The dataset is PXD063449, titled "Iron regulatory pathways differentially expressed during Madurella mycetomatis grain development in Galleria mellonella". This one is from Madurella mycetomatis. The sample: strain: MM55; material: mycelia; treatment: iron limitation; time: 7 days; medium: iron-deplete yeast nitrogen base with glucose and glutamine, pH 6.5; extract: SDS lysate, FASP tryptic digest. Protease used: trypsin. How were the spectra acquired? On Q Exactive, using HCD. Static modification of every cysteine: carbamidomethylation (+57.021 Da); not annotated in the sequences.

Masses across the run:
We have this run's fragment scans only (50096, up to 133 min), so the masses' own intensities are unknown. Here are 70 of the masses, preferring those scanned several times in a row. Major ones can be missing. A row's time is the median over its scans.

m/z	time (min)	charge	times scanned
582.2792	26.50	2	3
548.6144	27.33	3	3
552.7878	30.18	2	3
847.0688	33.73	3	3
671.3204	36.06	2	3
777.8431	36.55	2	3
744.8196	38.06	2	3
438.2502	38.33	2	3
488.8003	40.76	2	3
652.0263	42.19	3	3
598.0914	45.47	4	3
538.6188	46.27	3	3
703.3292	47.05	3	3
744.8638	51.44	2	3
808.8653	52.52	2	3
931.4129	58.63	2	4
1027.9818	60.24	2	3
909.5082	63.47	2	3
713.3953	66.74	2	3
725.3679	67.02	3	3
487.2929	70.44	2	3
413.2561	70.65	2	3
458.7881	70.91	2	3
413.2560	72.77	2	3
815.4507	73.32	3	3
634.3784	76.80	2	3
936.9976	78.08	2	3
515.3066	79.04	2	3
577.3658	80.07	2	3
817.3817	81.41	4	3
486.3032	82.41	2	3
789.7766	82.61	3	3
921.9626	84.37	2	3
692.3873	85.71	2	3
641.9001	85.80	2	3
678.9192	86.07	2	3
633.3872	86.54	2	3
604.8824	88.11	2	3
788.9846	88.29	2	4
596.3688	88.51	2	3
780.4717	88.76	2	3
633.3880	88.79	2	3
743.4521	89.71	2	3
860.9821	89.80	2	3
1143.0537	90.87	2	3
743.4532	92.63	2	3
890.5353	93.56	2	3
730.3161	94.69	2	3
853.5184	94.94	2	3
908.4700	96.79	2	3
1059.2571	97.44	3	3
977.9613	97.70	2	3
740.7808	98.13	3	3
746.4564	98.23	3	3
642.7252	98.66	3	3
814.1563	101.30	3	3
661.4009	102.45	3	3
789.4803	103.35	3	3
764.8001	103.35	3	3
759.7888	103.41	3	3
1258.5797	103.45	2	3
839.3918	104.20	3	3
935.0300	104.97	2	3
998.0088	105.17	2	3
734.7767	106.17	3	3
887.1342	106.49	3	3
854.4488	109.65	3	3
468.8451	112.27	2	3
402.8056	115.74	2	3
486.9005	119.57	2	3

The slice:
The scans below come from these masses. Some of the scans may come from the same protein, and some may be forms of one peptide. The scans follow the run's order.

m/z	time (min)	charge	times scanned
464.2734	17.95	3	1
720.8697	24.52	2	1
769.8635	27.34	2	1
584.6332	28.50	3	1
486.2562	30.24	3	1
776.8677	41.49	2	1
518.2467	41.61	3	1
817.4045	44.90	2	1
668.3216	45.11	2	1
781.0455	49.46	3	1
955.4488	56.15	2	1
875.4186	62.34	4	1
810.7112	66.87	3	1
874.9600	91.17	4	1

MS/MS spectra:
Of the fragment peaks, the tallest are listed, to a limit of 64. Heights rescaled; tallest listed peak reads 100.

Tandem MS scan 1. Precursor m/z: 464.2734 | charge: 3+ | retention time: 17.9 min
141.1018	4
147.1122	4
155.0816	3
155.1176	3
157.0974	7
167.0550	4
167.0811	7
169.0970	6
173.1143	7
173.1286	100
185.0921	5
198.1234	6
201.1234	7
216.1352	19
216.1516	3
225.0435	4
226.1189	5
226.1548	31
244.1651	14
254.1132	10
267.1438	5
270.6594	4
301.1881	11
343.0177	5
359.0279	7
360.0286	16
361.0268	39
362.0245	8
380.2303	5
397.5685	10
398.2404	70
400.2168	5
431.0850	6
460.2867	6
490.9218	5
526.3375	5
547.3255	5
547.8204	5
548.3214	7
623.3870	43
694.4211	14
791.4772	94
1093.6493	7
Assignments: 147.1122 y1+ | 244.1651 y2+ | 301.1881 y3+ | 398.2404 y4+ | 526.3375 y5+ | 623.3870 y6+ | 694.4211 y7+ | 791.4772 y8+ | 460.2867 y9++ | 1093.6493 y11+ | 547.3255 y11++ | 397.5685 y12+++ | 201.1234 b2+ | 226.1548 y2-H2O+ | 380.2303 y4-H2O+ | 173.1286 a2+ | 141.1018 PA-CO internal | 155.0816 PG internal | 157.0974 PS-CO internal | 167.0811 PS-H2O internal | 169.0970 PA internal | 185.0921 PS internal | 198.1234 SK-H2O internal | 216.1352 SK internal | 400.2168 PSSK internal | 548.3214 PAPKPG internal
Peptide: SLPSSKPAPKPGPK (confident, 99%)
From: Homeotic protein female sterile (MMYC01_204041, A0A175W5W6)

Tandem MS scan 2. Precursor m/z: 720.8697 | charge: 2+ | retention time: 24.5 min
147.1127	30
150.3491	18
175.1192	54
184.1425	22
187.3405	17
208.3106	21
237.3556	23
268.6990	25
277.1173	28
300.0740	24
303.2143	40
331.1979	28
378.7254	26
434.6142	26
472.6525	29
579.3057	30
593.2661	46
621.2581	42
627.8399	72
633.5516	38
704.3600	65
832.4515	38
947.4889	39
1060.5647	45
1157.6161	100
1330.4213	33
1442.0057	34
Assignments: 175.1192 y1+ | 303.2143 y2+ | 832.4515 y7+ | 947.4889 y8+ | 1060.5647 y9+ | 1157.6161 y10+ | 627.8399 y11++
Peptide: DAPPLDETVAEKR (confident, 99%)
From: Homeotic protein female sterile (MMYC01_204041, A0A175W5W6)

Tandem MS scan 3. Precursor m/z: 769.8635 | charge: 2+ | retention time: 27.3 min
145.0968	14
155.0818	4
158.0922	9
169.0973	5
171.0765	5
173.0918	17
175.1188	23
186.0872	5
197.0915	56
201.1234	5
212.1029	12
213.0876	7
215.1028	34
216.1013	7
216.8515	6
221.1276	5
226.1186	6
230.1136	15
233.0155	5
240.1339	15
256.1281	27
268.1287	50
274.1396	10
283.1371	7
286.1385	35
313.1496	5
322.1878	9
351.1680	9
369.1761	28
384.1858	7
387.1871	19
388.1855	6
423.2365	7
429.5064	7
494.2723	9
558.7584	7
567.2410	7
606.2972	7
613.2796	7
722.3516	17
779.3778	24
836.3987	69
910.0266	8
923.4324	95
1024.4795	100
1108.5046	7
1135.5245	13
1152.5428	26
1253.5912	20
Assignments: 175.1188 y1+ | 322.1878 y2+ | 423.2365 y3+ | 494.2723 y4+ | 722.3516 y7+ | 779.3778 y8+ | 836.3987 y9+ | 923.4324 y10+ | 1024.4795 y11+ | 1152.5428 y12+ | 1253.5912 y13+ | 215.1028 b2+ | 286.1385 b3+ | 387.1871 b4+ | 158.0922 y1-NH3+ | 1135.5245 y12-NH3+ | 197.0915 b2-H2O+ | 268.1287 b3-H2O+ | 369.1761 b4-H2O+ | 145.0968 TA-CO internal | 155.0818 TA-H2O internal | 173.0918 TA internal | 186.0872 NA internal | 212.1029 TQ-H2O internal | 230.1136 TQ internal | 256.1281 TAT-H2O internal | 274.1396 TAT internal
Peptide: [Acetyl]-ATATQTSGGGGNATFR (confident, 99%)
From: T-complex protein 1 subunit delta (MMYC01_202594, A0A175WAP0)

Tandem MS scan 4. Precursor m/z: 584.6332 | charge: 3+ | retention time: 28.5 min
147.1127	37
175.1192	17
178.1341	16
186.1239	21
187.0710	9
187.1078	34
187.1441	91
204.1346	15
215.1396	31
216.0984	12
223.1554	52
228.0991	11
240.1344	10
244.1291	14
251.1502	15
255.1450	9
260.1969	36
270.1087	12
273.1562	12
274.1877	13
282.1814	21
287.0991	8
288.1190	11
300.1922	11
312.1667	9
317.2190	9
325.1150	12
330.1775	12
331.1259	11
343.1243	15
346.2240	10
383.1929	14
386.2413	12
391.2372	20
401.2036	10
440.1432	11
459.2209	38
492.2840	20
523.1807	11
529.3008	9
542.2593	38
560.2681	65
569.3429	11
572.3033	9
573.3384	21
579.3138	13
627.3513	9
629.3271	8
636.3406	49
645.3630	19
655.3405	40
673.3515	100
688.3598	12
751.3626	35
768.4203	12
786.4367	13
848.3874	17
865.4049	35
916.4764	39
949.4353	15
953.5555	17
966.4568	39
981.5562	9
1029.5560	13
Assignments: 147.1127 y1+ | 260.1969 y2+ | 391.2372 y3+ | 492.2840 y4+ | 579.3138 y5+ | 636.3406 y6+ | 751.3626 y7+ | 865.4049 y8+ | 966.4568 y9+ | 273.1562 b3+ | 330.1775 b4+ | 459.2209 b5+ | 560.2681 b6+ | 673.3515 b7+ | 786.4367 b8+ | 848.3874 y8-NH3+ | 949.4353 y9-NH3+ | 255.1450 b3-H2O+ | 312.1667 b4-H2O+ | 542.2593 b6-H2O+ | 655.3405 b7-H2O+ | 768.4203 b8-H2O+ | 186.1239 GK internal | 187.0710 GE internal | 187.1441 TI-CO internal | 215.1396 TI internal | 216.0984 TN internal | 270.1087 GET-H2O internal | 287.0991 NDG internal | 288.1190 GET internal | 331.1259 TND internal | 401.2036 GETI internal
Peptide: SGKGETIITNDGSTMLK (confident, 99%)
From: T-complex protein 1 subunit delta (MMYC01_202594, A0A175WAP0)

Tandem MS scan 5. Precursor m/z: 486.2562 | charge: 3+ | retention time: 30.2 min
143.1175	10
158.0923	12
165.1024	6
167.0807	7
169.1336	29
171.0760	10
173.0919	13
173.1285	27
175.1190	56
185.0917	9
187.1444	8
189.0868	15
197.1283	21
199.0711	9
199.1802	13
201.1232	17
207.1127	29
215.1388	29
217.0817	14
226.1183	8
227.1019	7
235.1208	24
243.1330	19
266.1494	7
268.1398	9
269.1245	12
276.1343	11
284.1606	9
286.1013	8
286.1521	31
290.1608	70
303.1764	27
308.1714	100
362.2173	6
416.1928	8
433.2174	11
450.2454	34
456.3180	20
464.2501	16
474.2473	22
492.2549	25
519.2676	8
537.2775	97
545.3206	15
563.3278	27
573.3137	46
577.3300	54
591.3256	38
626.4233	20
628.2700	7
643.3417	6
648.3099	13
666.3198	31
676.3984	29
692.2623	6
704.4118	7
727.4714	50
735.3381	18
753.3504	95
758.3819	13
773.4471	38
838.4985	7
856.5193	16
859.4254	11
Assignments: 175.1190 y1+ | 303.1764 y2+ | 450.2454 y3+ | 537.2775 y4+ | 666.3198 y5+ | 753.3504 y6+ | 308.1714 b3+ | 492.2549 b5+ | 591.3256 b6+ | 704.4118 b7+ | 158.0923 y1-NH3+ | 286.1521 y2-NH3+ | 433.2174 y3-NH3+ | 519.2676 y4-H2O+ | 648.3099 y5-H2O+ | 735.3381 y6-H2O+ | 290.1608 b3-H2O+ | 474.2473 b5-H2O+ | 573.3137 b6-H2O+ | 143.1175 a2+ | 563.3278 a6+ | 167.0807 PS-H2O internal | 173.1285 IS-CO internal | 185.0917 PS internal | 189.0868 SE-CO internal | 199.0711 SE-H2O internal | 201.1232 IS internal | 217.0817 SE internal | 235.1208 HP internal | 266.1494 PSV-H2O internal | 276.1343 FQ internal | 284.1606 PSV internal
Peptide: GIHPSVISESFQR (confident, 99%)
From: T-complex protein 1 subunit delta (MMYC01_202594, A0A175WAP0)

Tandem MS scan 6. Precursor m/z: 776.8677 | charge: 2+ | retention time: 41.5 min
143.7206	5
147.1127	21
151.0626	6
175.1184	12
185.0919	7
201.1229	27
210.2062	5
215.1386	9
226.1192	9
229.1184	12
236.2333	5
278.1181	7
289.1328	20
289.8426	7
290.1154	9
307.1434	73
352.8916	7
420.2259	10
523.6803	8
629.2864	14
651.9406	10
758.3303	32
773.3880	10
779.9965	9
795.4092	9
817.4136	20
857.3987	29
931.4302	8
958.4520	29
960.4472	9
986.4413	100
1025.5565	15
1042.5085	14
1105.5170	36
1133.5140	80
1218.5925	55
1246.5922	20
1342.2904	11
Assignments: 147.1127 y1+ | 307.1434 y2+ | 420.2259 y3+ | 795.4092 y6+ | 229.1184 b2+ | 629.2864 b5+ | 758.3303 b6+ | 857.3987 b7+ | 986.4413 b8+ | 1133.5140 b9+ | 1246.5922 b10+ | 289.1328 y2-H2O+ | 290.1154 y2-NH3+ | 201.1229 a2+ | 958.4520 a8+ | 1105.5170 a9+ | 1218.5925 a10+
Peptide: DIERDEVEFICK (confident, 99%)
From: T-complex protein 1 subunit delta (MMYC01_202594, A0A175WAP0)

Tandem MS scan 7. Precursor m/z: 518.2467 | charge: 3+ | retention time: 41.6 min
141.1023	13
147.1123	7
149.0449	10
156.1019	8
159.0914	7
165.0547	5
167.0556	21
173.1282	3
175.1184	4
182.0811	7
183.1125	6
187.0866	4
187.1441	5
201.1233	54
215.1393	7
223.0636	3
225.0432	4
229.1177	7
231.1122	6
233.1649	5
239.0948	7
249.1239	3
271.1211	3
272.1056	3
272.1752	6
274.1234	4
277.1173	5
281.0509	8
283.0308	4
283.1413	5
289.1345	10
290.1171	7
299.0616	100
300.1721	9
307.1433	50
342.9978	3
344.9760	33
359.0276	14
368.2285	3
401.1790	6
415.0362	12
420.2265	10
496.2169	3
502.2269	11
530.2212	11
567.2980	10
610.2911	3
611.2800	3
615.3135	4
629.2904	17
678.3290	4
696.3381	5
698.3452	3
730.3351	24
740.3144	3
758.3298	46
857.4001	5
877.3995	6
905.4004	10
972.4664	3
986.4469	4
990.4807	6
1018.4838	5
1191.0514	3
Same neutral mass as scan 6, in a different charge state and at about the same time. The peaks in common include that scan's b2+, b5+, b6+, b7+, b8+, y1+, y2+ and y3+.
Assignments: 147.1123 y1+ | 307.1433 y2+ | 420.2265 y3+ | 567.2980 y4+ | 696.3381 y5+ | 229.1177 b2+ | 629.2904 b5+ | 758.3298 b6+ | 857.4001 b7+ | 986.4469 b8+ | 289.1345 y2-H2O+ | 290.1171 y2-NH3+ | 678.3290 y5-H2O+ | 249.1239 b4-NH3++ | 611.2800 b5-H2O+ | 740.3144 b6-H2O+ | 201.1233 a2+ | 730.3351 a6+ | 401.1790 ERD internal | 530.2212 ERDE internal
Peptide: DIERDEVEFICK (confident, 99%)
From: T-complex protein 1 subunit delta (MMYC01_202594, A0A175WAP0)

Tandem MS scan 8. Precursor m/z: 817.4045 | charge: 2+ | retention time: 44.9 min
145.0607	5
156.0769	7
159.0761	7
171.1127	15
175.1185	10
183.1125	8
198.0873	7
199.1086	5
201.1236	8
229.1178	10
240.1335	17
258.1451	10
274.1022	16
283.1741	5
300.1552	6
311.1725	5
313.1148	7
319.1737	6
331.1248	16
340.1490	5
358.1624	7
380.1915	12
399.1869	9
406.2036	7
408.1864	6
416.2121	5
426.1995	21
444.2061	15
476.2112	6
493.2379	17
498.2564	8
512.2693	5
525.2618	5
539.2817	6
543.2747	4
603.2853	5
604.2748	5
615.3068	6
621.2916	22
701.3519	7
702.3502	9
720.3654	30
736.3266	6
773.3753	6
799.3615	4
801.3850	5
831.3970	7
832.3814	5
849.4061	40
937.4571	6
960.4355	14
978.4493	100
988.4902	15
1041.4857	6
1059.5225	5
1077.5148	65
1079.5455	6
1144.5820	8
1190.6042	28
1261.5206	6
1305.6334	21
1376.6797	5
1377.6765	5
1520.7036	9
Assignments: 175.1185 y1+ | 319.1737 y3+ | 406.2036 y4+ | 493.2379 y5+ | 621.2916 y6+ | 720.3654 y7+ | 849.4061 y8+ | 978.4493 y9+ | 1077.5148 y10+ | 1190.6042 y11+ | 1305.6334 y12+ | 1376.6797 y13+ | 1520.7036 y15+ | 171.1127 b2+ | 258.1451 b3+ | 444.2061 b5+ | 476.2112 y5-NH3+ | 603.2853 y6-H2O+ | 604.2748 y6-NH3+ | 702.3502 y7-H2O+ | 831.3970 y8-H2O+ | 832.3814 y8-NH3+ | 960.4355 y9-H2O+ | 1059.5225 y10-H2O+ | 240.1335 b3-H2O+ | 311.1725 b4-H2O+ | 426.1995 b5-H2O+ | 539.2817 b6-H2O+ | 416.2121 a5+ | 145.0607 GS internal | 159.0761 SA internal | 201.1236 DL-CO internal | 229.1178 DL internal | 274.1022 SAD internal | 300.1552 ADL internal | 331.1248 GSAD internal | 340.1490 VEE-H2O internal | 358.1624 VEE internal | 1377.6765 y13+ isotope
Peptide: LGSADLVEEVQSSGSR (confident, 99%)
From: T-complex protein 1 subunit delta (MMYC01_202594, A0A175WAP0)

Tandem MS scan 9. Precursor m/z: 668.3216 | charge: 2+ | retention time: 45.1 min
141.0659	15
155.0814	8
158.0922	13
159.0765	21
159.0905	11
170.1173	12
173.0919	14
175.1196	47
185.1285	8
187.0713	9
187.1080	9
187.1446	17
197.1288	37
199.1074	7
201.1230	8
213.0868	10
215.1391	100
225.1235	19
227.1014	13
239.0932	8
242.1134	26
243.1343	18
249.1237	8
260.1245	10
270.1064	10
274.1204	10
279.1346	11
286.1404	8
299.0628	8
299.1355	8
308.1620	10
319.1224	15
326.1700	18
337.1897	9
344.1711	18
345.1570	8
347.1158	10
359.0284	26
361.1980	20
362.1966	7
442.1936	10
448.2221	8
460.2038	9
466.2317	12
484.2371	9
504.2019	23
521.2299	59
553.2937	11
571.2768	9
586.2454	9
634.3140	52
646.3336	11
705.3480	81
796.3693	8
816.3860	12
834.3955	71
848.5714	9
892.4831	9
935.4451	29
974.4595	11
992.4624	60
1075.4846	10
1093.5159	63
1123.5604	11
Assignments: 175.1196 y1+ | 361.1980 y2+ | 521.2299 y3+ | 634.3140 y4+ | 705.3480 y5+ | 834.3955 y6+ | 935.4451 y7+ | 992.4624 y8+ | 1093.5159 y9+ | 243.1343 b2+ | 158.0922 y1-NH3+ | 344.1711 y2-NH3+ | 504.2019 y3-NH3+ | 816.3860 y6-H2O+ | 974.4595 y8-H2O+ | 225.1235 b2-H2O+ | 326.1700 b3-H2O+ | 484.2371 b5-H2O+ | 215.1391 a2+ | 141.0659 TG-H2O internal | 159.0765 TG internal | 185.1285 AI internal | 242.1134 TGT-H2O internal | 260.1245 TGT internal | 274.1204 IC internal | 319.1224 CW-CO internal | 345.1570 AIC internal | 347.1158 CW internal | 460.2038 ICW internal | 159.0905 Imm-W
Peptide: ELTGTEAICWR (confident, 99%)
From: T-complex protein 1 subunit delta (MMYC01_202594, A0A175WAP0)

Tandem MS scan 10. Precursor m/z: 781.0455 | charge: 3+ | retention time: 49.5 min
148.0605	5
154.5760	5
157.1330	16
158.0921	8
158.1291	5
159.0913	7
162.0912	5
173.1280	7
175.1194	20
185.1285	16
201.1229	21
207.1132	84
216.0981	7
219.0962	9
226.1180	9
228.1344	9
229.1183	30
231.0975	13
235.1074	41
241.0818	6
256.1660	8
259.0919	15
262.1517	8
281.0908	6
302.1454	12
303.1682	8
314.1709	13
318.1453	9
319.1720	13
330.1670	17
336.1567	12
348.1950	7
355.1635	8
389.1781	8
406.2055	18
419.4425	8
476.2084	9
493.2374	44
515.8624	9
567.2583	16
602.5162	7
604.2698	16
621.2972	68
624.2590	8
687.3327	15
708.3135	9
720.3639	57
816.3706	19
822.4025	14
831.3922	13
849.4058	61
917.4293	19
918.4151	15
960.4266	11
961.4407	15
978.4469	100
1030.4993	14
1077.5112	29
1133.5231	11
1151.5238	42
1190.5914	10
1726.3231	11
Against scan 8, the neutral mass is about 707.32 Da heavier. Recurring here: scan 8's y4+, y5+, y6+, y7+, y8+, y9+, y10+ and y11+. Shifted by that mass: that scan's b5+ to 1151.5238 (b11+ here).
Assignments: 175.1194 y1+ | 262.1517 y2+ | 319.1720 y3+ | 406.2055 y4+ | 493.2374 y5+ | 621.2972 y6+ | 720.3639 y7+ | 849.4058 y8+ | 978.4469 y9+ | 1077.5112 y10+ | 1190.5914 y11+ | 235.1074 b2+ | 336.1567 b3+ | 708.3135 b6+ | 1151.5238 b11+ | 158.0921 y1-NH3+ | 302.1454 y3-NH3+ | 389.1781 y4-NH3+ | 476.2084 y5-NH3+ | 604.2698 y6-NH3+ | 831.3922 y8-H2O+ | 960.4266 y9-H2O+ | 318.1453 b3-H2O+ | 1133.5231 b11-H2O+ | 567.2583 b11-H2O++ | 207.1132 a2+ | 201.1229 DL-CO internal | 216.0981 QS internal | 228.1344 VQ internal | 229.1183 DL internal | 231.0975 TE internal | 241.0818 EE-H2O internal | 259.0919 EE internal
Peptide: SFTEDKLGSADLVEEVQSSGSR (confident, 99%)
From: T-complex protein 1 subunit delta (MMYC01_202594, A0A175WAP0)

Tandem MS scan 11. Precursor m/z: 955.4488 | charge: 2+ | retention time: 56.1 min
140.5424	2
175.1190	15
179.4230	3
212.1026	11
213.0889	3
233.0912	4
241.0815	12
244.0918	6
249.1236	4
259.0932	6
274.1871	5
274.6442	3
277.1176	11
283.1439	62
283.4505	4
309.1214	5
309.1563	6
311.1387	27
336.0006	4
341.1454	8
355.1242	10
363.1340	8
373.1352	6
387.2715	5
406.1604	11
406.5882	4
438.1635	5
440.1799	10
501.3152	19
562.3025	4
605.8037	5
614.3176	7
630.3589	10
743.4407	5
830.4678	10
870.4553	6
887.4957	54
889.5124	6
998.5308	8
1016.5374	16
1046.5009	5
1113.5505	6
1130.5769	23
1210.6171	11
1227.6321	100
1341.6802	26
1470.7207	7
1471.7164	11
Assignments: 175.1190 y1+ | 274.1871 y2+ | 387.2715 y3+ | 501.3152 y4+ | 630.3589 y5+ | 743.4407 y6+ | 830.4678 y7+ | 887.4957 y8+ | 1016.5374 y9+ | 1130.5769 y10+ | 1227.6321 y11+ | 614.3176 y11++ | 1341.6802 y12+ | 1470.7207 y13+ | 311.1387 b2+ | 440.1799 b3+ | 998.5308 y9-H2O+ | 1113.5505 y10-NH3+ | 1210.6171 y11-NH3+ | 605.8037 y11-NH3++ | 283.1439 a2+ | 212.1026 NP internal | 241.0815 EE-H2O internal | 244.0918 EN internal | 249.1236 FE-CO internal | 259.0932 EE internal | 277.1176 FE internal | 341.1454 ENP internal | 355.1242 EEN-H2O internal | 373.1352 EEN internal | 406.1604 FEE internal | 1471.7164 y13+ isotope
Peptide: YFEENPNEGSLENLVR (confident, 99%)
From: Homeotic protein female sterile (MMYC01_204041, A0A175W5W6)

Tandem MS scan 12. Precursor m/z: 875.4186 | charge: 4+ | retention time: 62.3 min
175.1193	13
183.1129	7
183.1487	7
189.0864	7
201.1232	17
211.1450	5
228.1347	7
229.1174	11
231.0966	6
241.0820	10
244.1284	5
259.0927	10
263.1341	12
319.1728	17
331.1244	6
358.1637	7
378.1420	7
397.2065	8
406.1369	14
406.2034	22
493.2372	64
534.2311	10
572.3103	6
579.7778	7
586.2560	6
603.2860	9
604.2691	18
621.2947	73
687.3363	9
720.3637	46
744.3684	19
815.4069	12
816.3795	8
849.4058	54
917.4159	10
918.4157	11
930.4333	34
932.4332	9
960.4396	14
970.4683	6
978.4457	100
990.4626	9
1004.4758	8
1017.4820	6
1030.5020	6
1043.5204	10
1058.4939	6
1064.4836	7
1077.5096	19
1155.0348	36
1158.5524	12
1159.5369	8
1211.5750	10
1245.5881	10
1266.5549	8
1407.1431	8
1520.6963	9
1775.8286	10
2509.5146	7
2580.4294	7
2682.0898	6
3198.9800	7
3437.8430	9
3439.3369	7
Compared with scan 10, this peptide measures about 1157.53 Da heavier. The peaks in common include that scan's y3+, y4+, y5+, y6+, y7+, y8+, y9+ and y10+.
Assignments: 175.1193 y1+ | 319.1728 y3+ | 406.2034 y4+ | 493.2372 y5+ | 621.2947 y6+ | 720.3637 y7+ | 849.4058 y8+ | 978.4457 y9+ | 1077.5096 y10+ | 1520.6963 y15+ | 189.0864 b2+ | 406.1369 b4+ | 534.2311 b5+ | 744.3684 b7+ | 815.4069 b8+ | 930.4333 b9+ | 1043.5204 b10+ | 1158.5524 b11+ | 579.7778 b11++ | 1245.5881 b12+ | 1155.0348 b22++ | 1211.5750 b23++ | 603.2860 y6-H2O+ | 604.2691 y6-NH3+ | 960.4396 y9-H2O+ | 378.1420 a4+ | 183.1487 PI-CO internal | 201.1232 DI-CO internal | 211.1450 PI internal | 228.1347 VQ internal | 229.1174 DI internal | 231.0966 TE internal | 241.0820 EE-H2O internal | 244.1284 DK internal | 259.0927 EE internal | 331.1244 GSAD internal | 358.1637 VEE internal | 397.2065 PIAD internal
Peptide: STGCKPIADIDSFTEDKLGSADLVEEVQSSGSR (confident, 99%)
From: T-complex protein 1 subunit delta (MMYC01_202594, A0A175WAP0)

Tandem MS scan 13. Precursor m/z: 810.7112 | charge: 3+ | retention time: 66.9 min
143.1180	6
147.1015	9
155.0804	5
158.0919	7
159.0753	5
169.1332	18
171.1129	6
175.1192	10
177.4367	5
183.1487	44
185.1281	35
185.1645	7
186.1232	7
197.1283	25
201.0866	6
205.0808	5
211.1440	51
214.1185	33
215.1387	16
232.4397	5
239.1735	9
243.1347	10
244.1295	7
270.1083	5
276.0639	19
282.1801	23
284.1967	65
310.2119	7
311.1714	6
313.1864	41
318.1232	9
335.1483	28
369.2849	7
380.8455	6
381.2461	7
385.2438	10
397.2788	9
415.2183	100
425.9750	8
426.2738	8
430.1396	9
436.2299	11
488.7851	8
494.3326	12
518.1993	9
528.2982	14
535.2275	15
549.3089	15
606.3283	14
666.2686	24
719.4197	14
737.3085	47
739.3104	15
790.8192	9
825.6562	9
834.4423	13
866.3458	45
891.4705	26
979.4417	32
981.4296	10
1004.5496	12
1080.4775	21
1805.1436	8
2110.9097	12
Assignments: 175.1192 y1+ | 335.1483 y2+ | 535.2275 y4+ | 666.2686 y5+ | 737.3085 y6+ | 866.3458 y7+ | 979.4417 y8+ | 1080.4775 y9+ | 171.1129 b2+ | 436.2299 b4+ | 549.3089 b5+ | 606.3283 b6+ | 719.4197 b7+ | 834.4423 b8+ | 891.4705 b9+ | 1004.5496 b10+ | 158.0919 y1-NH3+ | 318.1232 y2-NH3+ | 518.1993 y4-NH3+ | 143.1180 a2+ | 284.1967 LGI internal | 415.2183 ATLE internal
Peptide: LGHQLGIDGLCDATLEAMAECR (confident, 99%)
From: Homeotic protein female sterile (MMYC01_204041, A0A175W5W6)

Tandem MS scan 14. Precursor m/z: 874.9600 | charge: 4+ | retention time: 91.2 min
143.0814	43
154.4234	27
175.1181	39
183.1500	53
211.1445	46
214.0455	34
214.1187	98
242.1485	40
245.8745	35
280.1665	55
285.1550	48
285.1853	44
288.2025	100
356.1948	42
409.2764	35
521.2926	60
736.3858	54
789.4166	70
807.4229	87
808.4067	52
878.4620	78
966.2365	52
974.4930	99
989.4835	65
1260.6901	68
Assignments: 521.2926 y5+ | 736.3858 y7+ | 807.4229 y8+ | 878.4620 y9+ | 143.0814 b2+ | 214.1187 b3+ | 285.1550 b4+ | 356.1948 b5+ | 789.4166 y8-H2O+ | 989.4835 y10-NH3+ | 183.1500 PI-CO internal | 211.1445 PI internal | 242.1485 LQ internal
Peptide: AAAAAVQVLHDMSQPISLTDTAALLQAANTSLSSK picked at isotope +2 (possible, 60%)
From: T-complex protein 1 subunit delta (MMYC01_202594, A0A175WAP0), if the peptide is right

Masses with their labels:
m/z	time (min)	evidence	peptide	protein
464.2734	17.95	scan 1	SLPSSKPAPKPGPK	Homeotic protein female sterile (A0A175W5W6)
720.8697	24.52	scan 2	DAPPLDETVAEKR	Homeotic protein female sterile (A0A175W5W6)
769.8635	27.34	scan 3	[Acetyl]-ATATQTSGGGGNATFR	T-complex protein 1 subunit delta (A0A175WAP0)
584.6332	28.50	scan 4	SGKGETIITNDGSTMLK	T-complex protein 1 subunit delta (A0A175WAP0)
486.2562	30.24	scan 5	GIHPSVISESFQR	T-complex protein 1 subunit delta (A0A175WAP0)
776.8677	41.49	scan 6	DIERDEVEFICK	T-complex protein 1 subunit delta (A0A175WAP0)
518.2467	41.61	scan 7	DIERDEVEFICK	T-complex protein 1 subunit delta (A0A175WAP0)
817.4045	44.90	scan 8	LGSADLVEEVQSSGSR	T-complex protein 1 subunit delta (A0A175WAP0)
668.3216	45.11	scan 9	ELTGTEAICWR	T-complex protein 1 subunit delta (A0A175WAP0)
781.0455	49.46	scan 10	SFTEDKLGSADLVEEVQSSGSR	T-complex protein 1 subunit delta (A0A175WAP0)
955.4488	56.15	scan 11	YFEENPNEGSLENLVR	Homeotic protein female sterile (A0A175W5W6)
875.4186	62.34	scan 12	STGCKPIADIDSFTEDKLGSADLVEEVQSSGSR	T-complex protein 1 subunit delta (A0A175WAP0)
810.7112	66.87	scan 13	LGHQLGIDGLCDATLEAMAECR	Homeotic protein female sterile (A0A175W5W6)
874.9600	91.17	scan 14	AAAAAVQVLHDMSQPISLTDTAALLQAANTSLSSK picked at isotope +2 (uncertain)	T-complex protein 1 subunit delta (A0A175WAP0), if the peptide is right

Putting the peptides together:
- Scans 1, 2, 11 and 13: 4 peptides of Homeotic protein female sterile (MMYC01_204041, A0A175W5W6). These scans cover residues 23-35, 81-96, 136-157 and 289-302 of its 439 residues.
- Scans 3, 4, 5, 6, 7, 8, 9, 10 and 12: 8 peptides of T-complex protein 1 subunit delta (MMYC01_202594, A0A175WAP0). These scans cover residues 2-17, 55-71, 119-131, 321-365 and 435-445 of its 533 residues. Scan 14 may belong here too.